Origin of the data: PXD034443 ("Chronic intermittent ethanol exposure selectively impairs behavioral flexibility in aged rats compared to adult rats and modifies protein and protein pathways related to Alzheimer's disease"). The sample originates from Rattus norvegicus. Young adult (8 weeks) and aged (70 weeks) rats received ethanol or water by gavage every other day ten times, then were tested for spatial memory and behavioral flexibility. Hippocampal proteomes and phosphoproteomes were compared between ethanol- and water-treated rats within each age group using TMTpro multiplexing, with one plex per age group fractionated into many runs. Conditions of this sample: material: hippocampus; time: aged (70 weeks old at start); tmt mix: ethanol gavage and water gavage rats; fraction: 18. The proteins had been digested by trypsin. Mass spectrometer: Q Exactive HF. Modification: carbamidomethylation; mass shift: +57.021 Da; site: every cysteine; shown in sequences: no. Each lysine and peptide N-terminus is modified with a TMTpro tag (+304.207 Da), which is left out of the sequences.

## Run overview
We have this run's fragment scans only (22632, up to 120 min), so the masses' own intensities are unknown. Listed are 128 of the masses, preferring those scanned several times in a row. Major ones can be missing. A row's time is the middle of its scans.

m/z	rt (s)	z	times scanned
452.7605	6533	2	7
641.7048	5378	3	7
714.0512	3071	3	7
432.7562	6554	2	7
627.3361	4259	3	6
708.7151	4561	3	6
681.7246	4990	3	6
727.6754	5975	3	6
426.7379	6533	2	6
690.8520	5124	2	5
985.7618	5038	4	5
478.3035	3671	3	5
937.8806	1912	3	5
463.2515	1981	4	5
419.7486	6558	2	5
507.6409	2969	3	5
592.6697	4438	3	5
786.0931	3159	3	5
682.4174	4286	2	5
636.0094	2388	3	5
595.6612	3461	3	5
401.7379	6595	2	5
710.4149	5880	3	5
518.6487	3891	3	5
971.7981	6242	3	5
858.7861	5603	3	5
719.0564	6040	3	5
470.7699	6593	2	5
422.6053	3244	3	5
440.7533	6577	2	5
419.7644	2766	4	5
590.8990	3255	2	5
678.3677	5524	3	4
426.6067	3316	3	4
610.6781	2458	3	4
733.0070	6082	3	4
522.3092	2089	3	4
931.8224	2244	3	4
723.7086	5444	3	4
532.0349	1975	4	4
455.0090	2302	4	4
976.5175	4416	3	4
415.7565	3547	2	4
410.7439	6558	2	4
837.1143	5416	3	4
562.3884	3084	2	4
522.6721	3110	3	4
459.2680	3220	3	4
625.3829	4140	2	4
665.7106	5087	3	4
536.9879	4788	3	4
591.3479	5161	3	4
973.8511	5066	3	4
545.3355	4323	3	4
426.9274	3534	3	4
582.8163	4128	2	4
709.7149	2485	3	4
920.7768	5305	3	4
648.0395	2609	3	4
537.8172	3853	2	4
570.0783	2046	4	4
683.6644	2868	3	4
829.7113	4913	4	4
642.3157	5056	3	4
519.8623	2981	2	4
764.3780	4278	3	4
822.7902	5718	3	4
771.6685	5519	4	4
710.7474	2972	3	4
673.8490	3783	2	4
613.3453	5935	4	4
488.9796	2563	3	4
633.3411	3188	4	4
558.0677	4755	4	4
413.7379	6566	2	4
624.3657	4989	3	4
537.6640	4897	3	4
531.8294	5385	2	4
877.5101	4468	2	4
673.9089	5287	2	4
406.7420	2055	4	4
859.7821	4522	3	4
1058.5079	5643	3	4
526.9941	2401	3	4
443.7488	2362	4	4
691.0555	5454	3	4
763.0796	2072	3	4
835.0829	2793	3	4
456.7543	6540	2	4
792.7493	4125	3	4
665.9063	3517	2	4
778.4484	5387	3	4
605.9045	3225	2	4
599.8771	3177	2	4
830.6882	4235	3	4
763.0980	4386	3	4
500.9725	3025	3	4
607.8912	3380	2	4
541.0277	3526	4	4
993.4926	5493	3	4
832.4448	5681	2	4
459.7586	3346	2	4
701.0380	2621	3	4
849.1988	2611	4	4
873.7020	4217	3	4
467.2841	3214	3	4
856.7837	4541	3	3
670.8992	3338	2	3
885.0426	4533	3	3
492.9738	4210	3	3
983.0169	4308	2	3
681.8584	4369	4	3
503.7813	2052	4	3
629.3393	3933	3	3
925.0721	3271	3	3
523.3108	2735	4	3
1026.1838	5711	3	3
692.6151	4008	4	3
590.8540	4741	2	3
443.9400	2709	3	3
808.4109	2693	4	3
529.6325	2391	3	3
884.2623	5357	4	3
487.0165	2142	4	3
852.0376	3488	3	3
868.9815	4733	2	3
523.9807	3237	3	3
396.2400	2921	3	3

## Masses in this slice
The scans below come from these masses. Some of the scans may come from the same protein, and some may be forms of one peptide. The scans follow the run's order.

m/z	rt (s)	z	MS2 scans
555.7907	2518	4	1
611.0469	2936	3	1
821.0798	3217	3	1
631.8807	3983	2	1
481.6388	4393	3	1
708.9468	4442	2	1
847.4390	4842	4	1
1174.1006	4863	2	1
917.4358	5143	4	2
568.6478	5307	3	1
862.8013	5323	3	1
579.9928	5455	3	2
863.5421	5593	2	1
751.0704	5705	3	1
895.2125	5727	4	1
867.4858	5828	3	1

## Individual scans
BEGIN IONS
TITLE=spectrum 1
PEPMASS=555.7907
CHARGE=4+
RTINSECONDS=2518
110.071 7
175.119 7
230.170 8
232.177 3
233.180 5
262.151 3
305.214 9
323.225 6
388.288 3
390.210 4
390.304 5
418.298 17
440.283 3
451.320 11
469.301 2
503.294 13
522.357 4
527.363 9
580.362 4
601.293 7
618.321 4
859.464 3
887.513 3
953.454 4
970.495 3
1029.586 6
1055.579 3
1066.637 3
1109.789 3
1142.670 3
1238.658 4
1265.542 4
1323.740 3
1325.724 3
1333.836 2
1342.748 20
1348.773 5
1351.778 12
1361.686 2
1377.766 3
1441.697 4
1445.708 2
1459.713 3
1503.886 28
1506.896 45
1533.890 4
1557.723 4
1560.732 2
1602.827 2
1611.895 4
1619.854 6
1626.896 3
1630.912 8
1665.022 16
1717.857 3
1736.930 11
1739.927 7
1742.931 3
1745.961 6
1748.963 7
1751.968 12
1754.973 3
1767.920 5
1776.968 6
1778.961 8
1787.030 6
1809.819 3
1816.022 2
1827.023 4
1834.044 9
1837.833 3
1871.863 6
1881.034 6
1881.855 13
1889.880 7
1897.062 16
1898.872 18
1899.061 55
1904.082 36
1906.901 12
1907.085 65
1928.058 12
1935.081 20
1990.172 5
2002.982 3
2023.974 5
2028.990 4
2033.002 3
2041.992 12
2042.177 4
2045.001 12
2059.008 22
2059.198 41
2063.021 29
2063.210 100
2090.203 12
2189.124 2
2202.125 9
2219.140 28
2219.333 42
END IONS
Identified fragments:
mz,ion
175.119,y1
262.151,y2
390.210,y3
503.294,y4
618.321,y5
859.464,y7
469.301,b3^2
1066.637,b4
1361.686,b6
1602.827,b8
1717.857,b9
601.293,y5-NH3
1265.542,y10-H2O
2028.990,b12-NH3
305.214,intact tag
Peptide matches:
1) AKEEQELQDIQSR plus a calcium ion in place of two protons (+37.947 Da), site not determined [40%]
2) another sequence or form [60%]

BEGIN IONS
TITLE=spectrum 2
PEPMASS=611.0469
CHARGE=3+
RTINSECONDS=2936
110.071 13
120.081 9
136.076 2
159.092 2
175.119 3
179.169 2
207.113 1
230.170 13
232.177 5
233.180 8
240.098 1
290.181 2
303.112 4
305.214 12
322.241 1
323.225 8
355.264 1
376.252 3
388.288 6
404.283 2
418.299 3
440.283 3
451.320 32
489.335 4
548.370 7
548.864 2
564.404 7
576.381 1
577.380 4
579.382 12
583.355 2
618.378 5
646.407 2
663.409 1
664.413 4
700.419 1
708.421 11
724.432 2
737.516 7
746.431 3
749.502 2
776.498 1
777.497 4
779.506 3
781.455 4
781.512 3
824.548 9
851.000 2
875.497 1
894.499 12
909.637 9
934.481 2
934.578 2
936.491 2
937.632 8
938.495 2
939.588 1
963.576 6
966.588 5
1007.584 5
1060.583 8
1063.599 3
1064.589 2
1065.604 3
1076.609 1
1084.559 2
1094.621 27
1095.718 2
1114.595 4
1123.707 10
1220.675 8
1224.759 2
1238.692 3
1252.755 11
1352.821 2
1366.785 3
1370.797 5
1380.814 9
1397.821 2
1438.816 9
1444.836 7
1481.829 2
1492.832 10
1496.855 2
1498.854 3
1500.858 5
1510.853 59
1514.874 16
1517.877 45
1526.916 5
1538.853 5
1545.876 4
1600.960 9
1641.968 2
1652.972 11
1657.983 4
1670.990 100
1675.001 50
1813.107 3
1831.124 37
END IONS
Identified fragments:
mz,ion
451.320,y1
579.382,y2
708.421,y3
894.499,y4
1007.584,y5
1094.621,y6
737.516,b1
824.548,b2
937.632,b3
1123.707,b4
1252.755,b5
1380.814,b6
1076.609,y6-H2O
909.637,a3
1095.718,a4
1224.759,a5
1352.821,a6
1831.124,precursor
159.092,imm W
305.214,intact tag
Peptide matches:
1) KSLWEQK [99%]

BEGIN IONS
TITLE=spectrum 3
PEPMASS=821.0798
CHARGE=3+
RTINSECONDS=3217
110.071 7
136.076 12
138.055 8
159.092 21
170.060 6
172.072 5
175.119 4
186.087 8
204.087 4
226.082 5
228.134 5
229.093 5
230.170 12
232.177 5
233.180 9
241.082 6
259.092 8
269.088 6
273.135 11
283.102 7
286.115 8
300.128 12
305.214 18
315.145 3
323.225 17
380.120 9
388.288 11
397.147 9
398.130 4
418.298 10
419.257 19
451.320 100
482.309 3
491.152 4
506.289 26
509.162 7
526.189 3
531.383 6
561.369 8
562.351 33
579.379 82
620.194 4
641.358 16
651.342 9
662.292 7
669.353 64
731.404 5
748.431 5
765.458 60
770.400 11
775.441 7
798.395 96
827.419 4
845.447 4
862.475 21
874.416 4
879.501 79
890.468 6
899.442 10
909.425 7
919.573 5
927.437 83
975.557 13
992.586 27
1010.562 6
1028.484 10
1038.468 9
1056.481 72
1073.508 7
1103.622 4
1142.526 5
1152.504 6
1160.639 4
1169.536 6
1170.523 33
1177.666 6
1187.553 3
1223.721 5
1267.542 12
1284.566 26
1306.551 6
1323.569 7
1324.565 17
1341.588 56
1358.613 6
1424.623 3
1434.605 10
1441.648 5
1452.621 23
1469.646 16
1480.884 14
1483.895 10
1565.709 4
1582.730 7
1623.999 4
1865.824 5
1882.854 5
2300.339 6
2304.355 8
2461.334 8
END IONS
Identified fragments:
mz,ion
451.320,y1
579.379,y2
765.458,y3
879.501,y4
992.586,y5
1177.666,y7
419.257,b1
506.289,b2
669.353,b3
798.395,b4
927.437,b5
1056.481,b6
1170.523,b7
1284.566,b8
1341.588,b9
1469.646,b10
1582.730,b11
1882.854,b13
561.369,y2-H2O
562.351,y2-NH3
748.431,y3-NH3
862.475,y4-NH3
975.557,y5-NH3
1103.622,y6-NH3
1160.639,y7-NH3
651.342,b3-H2O
909.425,b5-H2O
1038.468,b6-H2O
1152.504,b7-H2O
1267.542,b8-NH3
1323.569,b9-H2O
1324.565,b9-NH3
1452.621,b10-NH3
1565.709,b11-NH3
1865.824,b13-NH3
641.358,a3
770.400,a4
899.442,a5
1028.484,a6
1142.526,a7
1441.648,a10
172.072,int NG
186.087,int GQ
228.134,int IN
229.093,int NN
241.082,int EE-H2O
259.092,int EE
286.115,int NNG
300.128,int NGQ
315.145,int WQ
136.076,imm Y
159.092,imm W
305.214,intact tag
Peptide matches:
1) NSYEEENNGQINWQK [99%]

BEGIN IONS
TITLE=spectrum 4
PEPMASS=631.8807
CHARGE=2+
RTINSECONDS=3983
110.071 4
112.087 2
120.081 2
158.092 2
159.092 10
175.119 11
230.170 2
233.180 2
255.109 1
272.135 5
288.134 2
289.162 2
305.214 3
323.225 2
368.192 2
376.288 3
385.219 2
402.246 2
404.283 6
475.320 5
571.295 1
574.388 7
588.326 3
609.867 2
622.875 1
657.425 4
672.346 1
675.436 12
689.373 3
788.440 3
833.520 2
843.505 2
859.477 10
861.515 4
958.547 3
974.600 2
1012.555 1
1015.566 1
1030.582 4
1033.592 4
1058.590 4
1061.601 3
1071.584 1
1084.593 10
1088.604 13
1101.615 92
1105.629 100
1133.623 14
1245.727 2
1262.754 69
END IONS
Identified fragments:
mz,ion
175.119,y1
289.162,y2
402.246,y3
588.326,y4
689.373,y5
788.440,y6
859.477,y7
404.283,b1
475.320,b2
574.388,b3
675.436,b4
861.515,b5
974.600,b6
158.092,y1-NH3
272.135,y2-NH3
385.219,y3-NH3
571.295,y4-NH3
672.346,y5-NH3
657.425,b4-H2O
843.505,b5-H2O
376.288,a1
833.520,a5
622.875,precursor-H2O^2
1262.754,precursor
112.087,imm R-NH3
159.092,imm W
305.214,intact tag
Peptide matches:
1) VAVTWLNR [99%]

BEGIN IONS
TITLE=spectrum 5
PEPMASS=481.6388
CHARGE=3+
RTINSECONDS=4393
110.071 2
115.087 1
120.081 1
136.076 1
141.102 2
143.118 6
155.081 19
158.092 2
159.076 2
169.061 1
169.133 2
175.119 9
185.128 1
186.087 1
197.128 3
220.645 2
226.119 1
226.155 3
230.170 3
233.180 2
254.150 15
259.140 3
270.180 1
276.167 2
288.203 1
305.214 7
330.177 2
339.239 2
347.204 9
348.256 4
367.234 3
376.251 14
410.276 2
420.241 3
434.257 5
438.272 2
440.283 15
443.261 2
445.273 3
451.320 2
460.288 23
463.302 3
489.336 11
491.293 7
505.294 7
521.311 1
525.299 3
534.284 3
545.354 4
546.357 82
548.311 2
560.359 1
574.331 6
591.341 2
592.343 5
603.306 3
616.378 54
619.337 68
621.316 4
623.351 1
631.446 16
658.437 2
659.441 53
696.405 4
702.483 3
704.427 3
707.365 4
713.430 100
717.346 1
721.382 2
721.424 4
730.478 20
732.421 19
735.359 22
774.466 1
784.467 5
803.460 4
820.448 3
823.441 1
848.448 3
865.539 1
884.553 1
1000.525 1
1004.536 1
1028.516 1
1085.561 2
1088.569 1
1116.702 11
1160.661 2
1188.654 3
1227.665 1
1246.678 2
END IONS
Identified fragments:
mz,ion
175.119,y1
276.167,y2
347.204,y3
460.288,y4
616.378,y6
713.430,y7
784.467,y8
376.251,b1
489.336,b2
546.357,b3
659.441,b4
730.478,b5
884.553,b7
158.092,y1-NH3
259.140,y2-NH3
330.177,y3-NH3
443.261,y4-NH3
696.405,y7-NH3
348.256,a1
631.446,a4
702.483,a5
155.081,int PG
185.128,int LA
226.119,int APG
254.150,int PGV
270.180,int GVL
367.234,int PGVL
438.272,int PGVLA
305.214,intact tag
Peptide matches:
1) ALGLAPGVLATR [99%]

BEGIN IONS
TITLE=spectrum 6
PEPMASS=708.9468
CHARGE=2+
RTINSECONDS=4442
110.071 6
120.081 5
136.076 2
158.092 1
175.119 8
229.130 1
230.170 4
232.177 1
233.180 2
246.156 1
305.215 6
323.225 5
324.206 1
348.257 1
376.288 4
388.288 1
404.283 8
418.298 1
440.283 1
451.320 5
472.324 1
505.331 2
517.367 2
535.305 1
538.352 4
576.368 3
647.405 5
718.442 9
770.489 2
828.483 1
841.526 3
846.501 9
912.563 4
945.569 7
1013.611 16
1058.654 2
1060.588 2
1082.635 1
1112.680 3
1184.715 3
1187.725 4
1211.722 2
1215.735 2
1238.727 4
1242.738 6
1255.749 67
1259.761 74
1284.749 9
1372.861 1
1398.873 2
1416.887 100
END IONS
Identified fragments:
mz,ion
175.119,y1
246.156,y2
472.324,y4
770.489,y7
841.526,y8
912.563,y9
1013.611,y10
404.283,b1
505.331,b2
576.368,b3
647.405,b4
718.442,b5
846.501,b6
945.569,b7
1058.654,b8
158.092,y1-NH3
229.130,y2-NH3
828.483,b6-H2O
376.288,a1
1416.887,precursor
305.215,intact tag
Peptide matches:
1) VTAAAQVLLAR [99%]

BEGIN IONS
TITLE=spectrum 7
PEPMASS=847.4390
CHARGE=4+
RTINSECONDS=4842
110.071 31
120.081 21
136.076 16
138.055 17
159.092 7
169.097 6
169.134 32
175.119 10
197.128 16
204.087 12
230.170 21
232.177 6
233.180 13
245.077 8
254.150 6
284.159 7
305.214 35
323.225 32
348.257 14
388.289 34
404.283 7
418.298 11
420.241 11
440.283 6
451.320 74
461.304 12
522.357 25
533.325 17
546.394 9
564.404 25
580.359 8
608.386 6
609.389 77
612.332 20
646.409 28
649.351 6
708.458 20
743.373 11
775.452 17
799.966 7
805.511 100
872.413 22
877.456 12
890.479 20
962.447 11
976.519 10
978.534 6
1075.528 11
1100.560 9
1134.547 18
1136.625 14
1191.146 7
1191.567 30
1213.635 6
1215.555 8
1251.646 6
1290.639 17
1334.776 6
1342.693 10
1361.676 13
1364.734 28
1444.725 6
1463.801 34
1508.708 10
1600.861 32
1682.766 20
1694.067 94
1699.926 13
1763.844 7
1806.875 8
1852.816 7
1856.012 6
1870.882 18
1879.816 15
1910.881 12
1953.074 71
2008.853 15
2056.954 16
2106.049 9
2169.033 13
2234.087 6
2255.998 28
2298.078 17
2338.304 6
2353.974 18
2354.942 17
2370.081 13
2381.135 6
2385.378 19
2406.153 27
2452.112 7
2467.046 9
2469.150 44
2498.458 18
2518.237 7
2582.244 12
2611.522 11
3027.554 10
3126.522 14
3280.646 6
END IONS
Identified fragments:
mz,ion
451.320,y1
522.357,y2
609.389,y3
708.458,y4
805.511,y5
420.241,b1
533.325,b2
646.409,b3
775.452,b4
890.479,b5
1134.547,b7
1191.567,b8
2469.150,b19
2582.244,b20
1075.528,b16-H2O^2
2452.112,b19-NH3
284.159,int PVS
110.071,imm H
159.092,imm W
305.214,intact tag
Peptide matches:
1) DIIEDEDGIAMPHQWLEGN[Deamidated]LPVSAK [85%]
2) DIIEDEDGIAMPHQ[Deamidated]WLEGNLPVSAK [10%]

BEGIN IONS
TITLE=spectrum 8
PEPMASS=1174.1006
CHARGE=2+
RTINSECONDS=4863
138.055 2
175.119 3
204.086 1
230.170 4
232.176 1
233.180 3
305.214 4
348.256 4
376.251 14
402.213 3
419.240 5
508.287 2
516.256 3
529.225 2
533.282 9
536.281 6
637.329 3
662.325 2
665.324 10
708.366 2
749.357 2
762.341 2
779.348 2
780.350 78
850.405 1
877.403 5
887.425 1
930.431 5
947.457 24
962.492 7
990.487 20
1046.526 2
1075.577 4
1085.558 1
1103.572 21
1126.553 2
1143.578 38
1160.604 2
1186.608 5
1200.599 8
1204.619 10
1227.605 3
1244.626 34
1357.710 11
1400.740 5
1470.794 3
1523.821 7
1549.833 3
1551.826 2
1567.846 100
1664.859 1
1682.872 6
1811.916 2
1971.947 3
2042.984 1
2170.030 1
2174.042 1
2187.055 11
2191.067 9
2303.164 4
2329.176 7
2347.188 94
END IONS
Identified fragments:
mz,ion
175.119,y1
419.240,y3
533.282,y4
662.325,y5
749.357,y6
850.405,y7
947.457,y8
1046.526,y9
1143.578,y10
1244.626,y11
1357.710,y12
1470.794,y13
1567.846,y14
1682.872,y15
1811.916,y16
1971.947,y17
376.251,b1
536.281,b2
665.324,b3
780.350,b4
877.403,b5
990.487,b6
1103.572,b7
1204.619,b8
1400.740,b10
402.213,y3-NH3
516.256,y4-NH3
930.431,y8-NH3
1126.553,y10-NH3
1227.605,y11-NH3
1549.833,y14-H2O
1664.859,y15-H2O
762.341,b4-H2O
1085.558,b7-H2O
1186.608,b8-H2O
348.256,a1
508.287,a2
637.329,a3
962.492,a6
1075.577,a7
2347.188,precursor
529.225,int PTSEN
305.214,intact tag
Peptide matches:
1) ACEDPLITPVPTSENPFR [99%]

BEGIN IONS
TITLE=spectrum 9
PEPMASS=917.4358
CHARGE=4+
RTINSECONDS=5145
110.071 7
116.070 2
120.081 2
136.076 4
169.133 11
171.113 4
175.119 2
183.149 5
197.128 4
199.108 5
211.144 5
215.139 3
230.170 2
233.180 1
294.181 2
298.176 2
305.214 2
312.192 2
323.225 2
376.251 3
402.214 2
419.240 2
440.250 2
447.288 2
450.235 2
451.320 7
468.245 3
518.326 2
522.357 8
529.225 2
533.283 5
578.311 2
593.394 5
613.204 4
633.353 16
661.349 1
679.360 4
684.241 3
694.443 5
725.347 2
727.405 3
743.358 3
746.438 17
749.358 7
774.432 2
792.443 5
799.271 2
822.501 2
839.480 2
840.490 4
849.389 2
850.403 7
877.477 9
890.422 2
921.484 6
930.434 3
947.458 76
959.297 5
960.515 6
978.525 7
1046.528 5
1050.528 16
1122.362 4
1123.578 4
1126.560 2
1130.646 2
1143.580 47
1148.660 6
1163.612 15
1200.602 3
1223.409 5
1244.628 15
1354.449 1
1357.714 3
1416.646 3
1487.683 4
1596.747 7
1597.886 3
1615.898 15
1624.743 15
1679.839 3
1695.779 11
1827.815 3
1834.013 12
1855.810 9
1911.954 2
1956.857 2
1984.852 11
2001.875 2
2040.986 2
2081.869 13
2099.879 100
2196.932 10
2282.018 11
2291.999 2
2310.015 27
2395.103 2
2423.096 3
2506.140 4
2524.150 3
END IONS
Relative to scan 8, this peptide measures about 1319.53 Da heavier. The peaks in common include that scan's y4, y6, y7, y8, y9, y10, y11 and y12. Moved by the same mass: scan 8's b2 to 1855.810 (b14 here), b3 to 1984.852 (b15 here), b4 to 2099.879 (b16 here), b5 to 2196.932 (b17 here), b6 to 2310.015 (b18 here).
Identified fragments:
mz,ion
175.119,y1
419.240,y3
533.283,y4
749.358,y6
850.403,y7
947.458,y8
1046.528,y9
1143.580,y10
1244.628,y11
1357.714,y12
679.360,y12^2
376.251,b1
447.288,b2
518.326,b3
633.353,b4
746.438,b5
877.477,b6
978.525,b7
1416.646,b10
1487.683,b11
1624.743,b12
1695.779,b13
1855.810,b14
1984.852,b15
2099.879,b16
2196.932,b17
2310.015,b18
2423.096,b19
2524.150,b20
402.214,y3-NH3
930.434,y8-NH3
1126.560,y10-NH3
960.515,b7-H2O
1123.578,b8-H2O
2081.869,b16-H2O
2291.999,b18-H2O
2506.140,b20-H2O
1596.747,a12
1827.815,a14
1956.857,a15
2282.018,a18
2395.103,a19
169.133,int PV-CO
171.113,int TP-CO
183.149,int PL-CO
197.128,int PV
199.108,int TP
211.144,int PL
215.139,int IT
294.181,int PVP
298.176,int TPV
312.192,int ITP
529.225,int PTSEN
110.071,imm H
120.081,imm F
136.076,imm Y
305.214,intact tag
Peptide matches:
1) AAADLMTYCDAHACEDPLITPVPTSENPFR [99%]

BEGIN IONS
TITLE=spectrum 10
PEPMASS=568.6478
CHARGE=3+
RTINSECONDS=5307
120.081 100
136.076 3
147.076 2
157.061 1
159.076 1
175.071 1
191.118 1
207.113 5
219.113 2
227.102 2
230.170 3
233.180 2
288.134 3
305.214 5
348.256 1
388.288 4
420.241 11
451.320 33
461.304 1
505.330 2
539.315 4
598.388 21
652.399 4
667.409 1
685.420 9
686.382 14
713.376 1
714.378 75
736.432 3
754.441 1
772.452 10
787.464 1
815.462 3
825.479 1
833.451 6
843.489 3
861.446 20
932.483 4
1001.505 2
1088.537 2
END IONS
Identified fragments:
mz,ion
451.320,y1
598.388,y2
685.420,y3
772.452,y4
843.489,y5
420.241,b1
714.378,b3
861.446,b4
932.483,b5
667.409,y3-H2O
754.441,y4-H2O
825.479,y5-H2O
1001.505,b6-H2O
1088.537,b7-H2O
539.315,a2
686.382,a3
833.451,a4
147.076,int SS-CO
157.061,int SS-H2O
159.076,int AS
175.071,int SS
191.118,int FA-CO
219.113,int FA
120.081,imm F
305.214,intact tag
Peptide matches:
1) DFFFASSFK [99%]

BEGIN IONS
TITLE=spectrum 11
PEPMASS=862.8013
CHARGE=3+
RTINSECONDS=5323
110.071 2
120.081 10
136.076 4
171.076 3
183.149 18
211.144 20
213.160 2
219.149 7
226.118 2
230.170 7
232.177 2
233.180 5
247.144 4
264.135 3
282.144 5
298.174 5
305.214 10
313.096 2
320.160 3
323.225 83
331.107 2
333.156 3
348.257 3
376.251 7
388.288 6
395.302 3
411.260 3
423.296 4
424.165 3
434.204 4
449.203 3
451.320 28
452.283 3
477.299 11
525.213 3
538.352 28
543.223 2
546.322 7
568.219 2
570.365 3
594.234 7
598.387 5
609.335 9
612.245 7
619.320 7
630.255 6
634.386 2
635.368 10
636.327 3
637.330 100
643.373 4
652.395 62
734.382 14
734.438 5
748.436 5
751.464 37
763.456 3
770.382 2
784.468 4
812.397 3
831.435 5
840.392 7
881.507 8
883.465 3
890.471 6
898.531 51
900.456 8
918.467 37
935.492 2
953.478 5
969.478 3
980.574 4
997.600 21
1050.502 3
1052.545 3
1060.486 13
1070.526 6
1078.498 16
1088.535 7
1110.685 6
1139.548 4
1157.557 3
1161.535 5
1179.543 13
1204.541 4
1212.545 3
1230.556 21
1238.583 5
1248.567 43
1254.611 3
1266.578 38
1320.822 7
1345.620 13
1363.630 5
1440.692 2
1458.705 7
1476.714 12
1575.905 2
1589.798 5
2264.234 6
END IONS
Identified fragments:
mz,ion
451.320,y1
538.352,y2
652.395,y3
751.464,y4
898.531,y5
997.600,y6
1110.685,y7
1320.822,y9
376.251,b1
477.299,b2
637.330,b3
734.382,b4
831.435,b5
918.467,b6
1078.498,b7
1179.543,b8
1266.578,b9
1363.630,b10
1476.714,b11
1589.798,b12
634.386,y3-H2O
635.368,y3-NH3
734.438,y4-NH3
881.507,y5-NH3
980.574,y6-NH3
619.320,b3-H2O
900.456,b6-H2O
1060.486,b7-H2O
1161.535,b8-H2O
1248.567,b9-H2O
1345.620,b10-H2O
1458.705,b11-H2O
348.257,a1
609.335,a3
890.471,a6
1050.502,a7
1238.583,a9
183.149,int PL-CO
211.144,int PL
213.160,int LV
219.149,int VF-CO
247.144,int VF
264.135,int PPS-H2O
282.144,int PPS
298.174,int SPL
411.260,int SPLL
423.296,int PLLV
543.223,int PPSCT
570.365,int PLLVF
630.255,int PPSCTS
120.081,imm F
305.214,intact tag
Peptide matches:
1) ATCPPSCTSPLLVFVNSK [99%]

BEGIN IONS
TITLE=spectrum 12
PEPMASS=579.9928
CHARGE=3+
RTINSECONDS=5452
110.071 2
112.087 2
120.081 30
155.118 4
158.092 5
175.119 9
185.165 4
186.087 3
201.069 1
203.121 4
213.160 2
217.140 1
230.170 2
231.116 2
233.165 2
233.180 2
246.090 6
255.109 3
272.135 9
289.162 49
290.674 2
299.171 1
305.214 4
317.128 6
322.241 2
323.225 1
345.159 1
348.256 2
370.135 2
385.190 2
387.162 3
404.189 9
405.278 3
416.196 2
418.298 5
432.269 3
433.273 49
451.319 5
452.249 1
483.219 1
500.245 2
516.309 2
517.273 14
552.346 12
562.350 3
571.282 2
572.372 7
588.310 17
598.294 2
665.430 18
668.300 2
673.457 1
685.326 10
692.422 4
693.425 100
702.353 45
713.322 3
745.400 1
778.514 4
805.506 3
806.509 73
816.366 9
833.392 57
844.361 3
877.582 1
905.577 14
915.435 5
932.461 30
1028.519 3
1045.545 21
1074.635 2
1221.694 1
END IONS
Identified fragments:
mz,ion
175.119,y1
289.162,y2
404.189,y3
517.273,y4
588.310,y5
702.353,y6
833.392,y7
932.461,y8
1045.545,y9
433.273,b1
693.425,b3
806.509,b4
905.577,b5
1221.694,b8
158.092,y1-NH3
272.135,y2-NH3
387.162,y3-NH3
500.245,y4-NH3
571.282,y5-NH3
685.326,y6-NH3
816.366,y7-NH3
915.435,y8-NH3
1028.519,y9-NH3
405.278,a1
552.346,a2
665.430,a3
778.514,a4
877.582,a5
185.165,int LV-CO
186.087,int NA
203.121,int VM-CO
213.160,int LV
231.116,int VM
246.090,int MN
299.171,int NAL
317.128,int MNA
345.159,int VMN
416.196,int VMNA
112.087,imm R-NH3
120.081,imm F
305.214,intact tag
Peptide matches:
1) QFILVMNALDNR [99%]

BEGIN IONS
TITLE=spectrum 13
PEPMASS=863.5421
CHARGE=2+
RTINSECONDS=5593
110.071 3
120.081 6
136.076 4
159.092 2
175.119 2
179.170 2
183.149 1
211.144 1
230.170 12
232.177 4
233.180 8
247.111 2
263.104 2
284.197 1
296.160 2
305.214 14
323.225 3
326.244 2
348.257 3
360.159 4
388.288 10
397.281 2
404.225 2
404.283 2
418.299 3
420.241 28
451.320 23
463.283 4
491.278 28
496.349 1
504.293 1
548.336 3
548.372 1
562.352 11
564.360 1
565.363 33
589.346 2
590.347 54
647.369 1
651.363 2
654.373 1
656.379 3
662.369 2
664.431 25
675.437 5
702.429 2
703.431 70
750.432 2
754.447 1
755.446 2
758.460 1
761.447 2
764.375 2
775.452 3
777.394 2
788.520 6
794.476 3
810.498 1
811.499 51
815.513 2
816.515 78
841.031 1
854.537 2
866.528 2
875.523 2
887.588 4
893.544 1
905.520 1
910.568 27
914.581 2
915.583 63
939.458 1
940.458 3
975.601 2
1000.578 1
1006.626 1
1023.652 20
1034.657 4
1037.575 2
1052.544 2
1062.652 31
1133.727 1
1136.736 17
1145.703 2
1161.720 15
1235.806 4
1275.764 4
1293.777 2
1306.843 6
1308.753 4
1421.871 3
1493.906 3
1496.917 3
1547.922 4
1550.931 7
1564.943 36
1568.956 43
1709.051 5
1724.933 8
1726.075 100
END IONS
Identified fragments:
mz,ion
451.320,y1
565.363,y2
664.431,y3
811.499,y4
910.568,y5
1023.652,y6
1136.736,y7
1235.806,y8
1306.843,y9
420.241,b1
491.278,b2
590.347,b3
703.431,b4
816.515,b5
915.583,b6
1062.652,b7
1161.720,b8
1275.764,b9
548.336,y2-NH3
794.476,y4-NH3
893.544,y5-NH3
1006.626,y6-NH3
463.283,a2
562.352,a3
675.437,a4
788.520,a5
887.588,a6
1034.657,a7
1133.727,a8
854.537,precursor-H2O^2
1726.075,precursor
284.197,int AVL
326.244,int VLL
397.281,int AVLL
120.081,imm F
305.214,intact tag
Peptide matches:
1) DAVLLVFVNK [99%]

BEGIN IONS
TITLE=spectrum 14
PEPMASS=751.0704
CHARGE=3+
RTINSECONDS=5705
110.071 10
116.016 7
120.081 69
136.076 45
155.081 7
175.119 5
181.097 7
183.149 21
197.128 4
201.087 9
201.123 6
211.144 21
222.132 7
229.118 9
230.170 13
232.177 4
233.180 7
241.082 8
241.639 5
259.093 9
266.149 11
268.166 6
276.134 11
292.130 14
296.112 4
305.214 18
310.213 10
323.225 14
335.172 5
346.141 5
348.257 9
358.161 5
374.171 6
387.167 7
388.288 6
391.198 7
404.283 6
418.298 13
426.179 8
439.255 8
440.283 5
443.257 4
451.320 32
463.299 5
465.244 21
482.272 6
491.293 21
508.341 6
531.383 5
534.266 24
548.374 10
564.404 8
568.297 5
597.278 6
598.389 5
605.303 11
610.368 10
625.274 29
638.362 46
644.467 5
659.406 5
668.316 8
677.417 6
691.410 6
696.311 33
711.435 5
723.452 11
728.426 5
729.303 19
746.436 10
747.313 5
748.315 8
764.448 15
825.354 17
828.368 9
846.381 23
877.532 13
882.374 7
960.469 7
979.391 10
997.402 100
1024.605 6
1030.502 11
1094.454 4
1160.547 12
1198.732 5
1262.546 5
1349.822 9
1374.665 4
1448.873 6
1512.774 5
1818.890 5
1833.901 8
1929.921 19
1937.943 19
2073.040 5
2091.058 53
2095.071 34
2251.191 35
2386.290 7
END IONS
Identified fragments:
mz,ion
451.320,y1
711.435,y3
1374.665,y8
1833.901,y13
418.298,b1
677.417,b4
764.448,b5
877.532,b6
1024.605,b7
605.303,y7-H2O^2
659.406,b4-H2O
746.436,b5-H2O
548.374,a3
2251.191,precursor
120.081,imm F
136.076,imm Y
305.214,intact tag
Peptide matches:
1) ISATSIFFESMPYK + a sodium ion in place of a proton (+21.982 Da) (site open) [65%]
2) another sequence or form [35%]

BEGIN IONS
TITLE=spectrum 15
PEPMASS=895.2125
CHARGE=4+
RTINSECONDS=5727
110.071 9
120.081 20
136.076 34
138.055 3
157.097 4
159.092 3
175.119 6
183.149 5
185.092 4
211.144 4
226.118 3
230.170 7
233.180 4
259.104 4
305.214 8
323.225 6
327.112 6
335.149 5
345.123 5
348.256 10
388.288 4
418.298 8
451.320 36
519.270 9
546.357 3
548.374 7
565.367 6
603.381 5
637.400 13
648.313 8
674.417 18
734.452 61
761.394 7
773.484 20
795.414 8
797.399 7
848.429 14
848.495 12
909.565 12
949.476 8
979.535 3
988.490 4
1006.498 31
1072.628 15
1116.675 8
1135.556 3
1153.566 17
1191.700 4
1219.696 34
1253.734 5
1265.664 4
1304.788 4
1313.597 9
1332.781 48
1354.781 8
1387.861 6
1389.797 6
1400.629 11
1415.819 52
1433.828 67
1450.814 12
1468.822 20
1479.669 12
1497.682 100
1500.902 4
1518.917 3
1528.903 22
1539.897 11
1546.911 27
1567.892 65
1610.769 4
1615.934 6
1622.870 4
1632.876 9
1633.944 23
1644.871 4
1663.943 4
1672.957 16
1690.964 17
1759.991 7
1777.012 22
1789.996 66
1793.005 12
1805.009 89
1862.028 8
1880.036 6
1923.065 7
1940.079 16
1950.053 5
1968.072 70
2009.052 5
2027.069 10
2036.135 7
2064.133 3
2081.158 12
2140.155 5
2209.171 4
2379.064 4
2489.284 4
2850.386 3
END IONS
Identified fragments:
mz,ion
175.119,y1
335.149,y2
519.270,y4
648.313,y5
761.394,y6
848.429,y7
949.476,y8
1006.498,y9
1153.566,y10
1313.597,y11
1400.629,y12
1497.682,y13
1610.769,y14
909.565,b3
1072.628,b4
1219.696,b5
1332.781,b6
1433.828,b7
1546.911,b8
1633.944,b9
1690.964,b10
1805.009,b11
1968.072,b12
2081.158,b13
988.490,y9-H2O
1135.556,y10-H2O
1479.669,y13-H2O
1415.819,b7-H2O
1528.903,b8-H2O
1615.934,b9-H2O
1672.957,b10-H2O
1950.053,b12-H2O
2064.133,b13-NH3
1191.700,a5
1304.788,a6
1518.917,a8
1777.012,a11
1940.079,a12
157.097,int PS-CO
183.149,int LP-CO
185.092,int PS
211.144,int LP
259.104,int SGN
327.112,int PSC-H2O
345.123,int PSC
120.081,imm F
136.076,imm Y
305.214,intact tag
Peptide matches:
1) GKDYFLTISGNYLPSCFGTSLEALCR [98%]

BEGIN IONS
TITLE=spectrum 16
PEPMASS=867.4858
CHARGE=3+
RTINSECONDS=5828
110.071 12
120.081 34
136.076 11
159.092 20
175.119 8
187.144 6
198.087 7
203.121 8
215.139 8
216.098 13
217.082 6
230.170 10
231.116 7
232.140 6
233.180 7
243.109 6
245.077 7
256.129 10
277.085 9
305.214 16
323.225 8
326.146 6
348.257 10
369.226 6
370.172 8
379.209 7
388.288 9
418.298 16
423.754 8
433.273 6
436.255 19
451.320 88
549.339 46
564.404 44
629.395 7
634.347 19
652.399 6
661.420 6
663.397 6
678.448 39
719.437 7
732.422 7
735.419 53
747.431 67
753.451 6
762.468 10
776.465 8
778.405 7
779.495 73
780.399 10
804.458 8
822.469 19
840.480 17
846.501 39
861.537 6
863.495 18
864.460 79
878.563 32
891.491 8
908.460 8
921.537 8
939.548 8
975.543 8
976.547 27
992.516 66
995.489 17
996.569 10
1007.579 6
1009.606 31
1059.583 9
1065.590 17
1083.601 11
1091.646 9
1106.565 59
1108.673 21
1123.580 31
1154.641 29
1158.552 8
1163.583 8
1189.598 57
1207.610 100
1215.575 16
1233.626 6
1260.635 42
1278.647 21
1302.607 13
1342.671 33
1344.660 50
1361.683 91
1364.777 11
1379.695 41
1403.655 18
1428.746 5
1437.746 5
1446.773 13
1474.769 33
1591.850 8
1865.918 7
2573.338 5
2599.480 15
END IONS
Identified fragments:
mz,ion
451.320,y1
564.404,y2
678.448,y3
779.495,y4
878.563,y5
1009.606,y6
1108.673,y7
436.255,b1
549.339,b2
735.419,b3
864.460,b4
992.516,b5
1106.565,b6
1207.610,b7
1278.647,b8
1379.695,b9
1591.850,b11
661.420,y3-NH3
762.468,y4-NH3
861.537,y5-NH3
1091.646,y7-NH3
1189.598,b7-H2O
1260.635,b8-H2O
1361.683,b9-H2O
1474.769,b10-H2O
187.144,int TI-CO
198.087,int NT-H2O
203.121,int VM-CO
215.139,int TI
216.098,int NT
231.116,int VM
243.109,int QN
159.092,imm W
305.214,intact tag
Peptide matches:
1) MIWEQNTATIVMVTNLK [99%]

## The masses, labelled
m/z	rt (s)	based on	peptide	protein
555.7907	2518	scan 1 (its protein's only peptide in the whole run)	AKEEQELQDIQSR with a calcium ion in place of two protons (+37.947 Da); the site is not settled (only a guess)	RCG49687, isoform CRA_e (A6K2I5), if the peptide is right (rests on one peptide)
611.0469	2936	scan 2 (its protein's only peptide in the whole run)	KSLWEQK	Lsp1 (rests on one peptide)
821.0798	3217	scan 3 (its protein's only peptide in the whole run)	NSYEEENNGQINWQK	Exd2 (rests on one peptide)
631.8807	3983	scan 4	VAVTWLNR	Dpp6
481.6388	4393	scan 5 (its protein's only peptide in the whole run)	ALGLAPGVLATR	Irgq (rests on one peptide)
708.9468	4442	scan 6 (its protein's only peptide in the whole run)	VTAAAQVLLAR	Herc1 (rests on one peptide)
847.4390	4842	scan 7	DIIEDEDGIAMPHQWLEGN[Deamidated]LPVSAK (site uncertain)	Dgkd
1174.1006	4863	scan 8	ACEDPLITPVPTSENPFR	Gng3
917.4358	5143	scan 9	AAADLMTYCDAHACEDPLITPVPTSENPFR	Gng3
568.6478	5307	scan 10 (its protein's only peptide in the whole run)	DFFFASSFK	Lgi2 (rests on one peptide)
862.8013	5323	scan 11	ATCPPSCTSPLLVFVNSK	Dgkd
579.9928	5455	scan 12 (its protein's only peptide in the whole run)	QFILVMNALDNR	Uba2 (rests on one peptide)
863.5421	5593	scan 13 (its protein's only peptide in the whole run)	DAVLLVFVNK	Arf2 (rests on one peptide)
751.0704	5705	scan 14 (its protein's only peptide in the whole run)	ISATSIFFESMPYK and a sodium ion in place of a proton (+21.982 Da), position not fixed by the fragments (uncertain)	Shmt2, if the peptide is right (rests on one peptide)
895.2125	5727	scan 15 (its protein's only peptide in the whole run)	GKDYFLTISGNYLPSCFGTSLEALCR	Ocrl (rests on one peptide)
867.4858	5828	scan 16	MIWEQNTATIVMVTNLK	Ptpra

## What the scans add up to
- Scans 7 and 11: 2 peptides of Diacylglycerol kinase (Dgkd, A0ABK0M875). These scans cover residues 290-314 and 378-395 of its 1286 residues.
- Scans 8 and 9: 2 peptides of Guanine nucleotide-binding protein subunit gamma (Gng3, A6HZV1). These scans cover residues 37-66 of its 75 residues.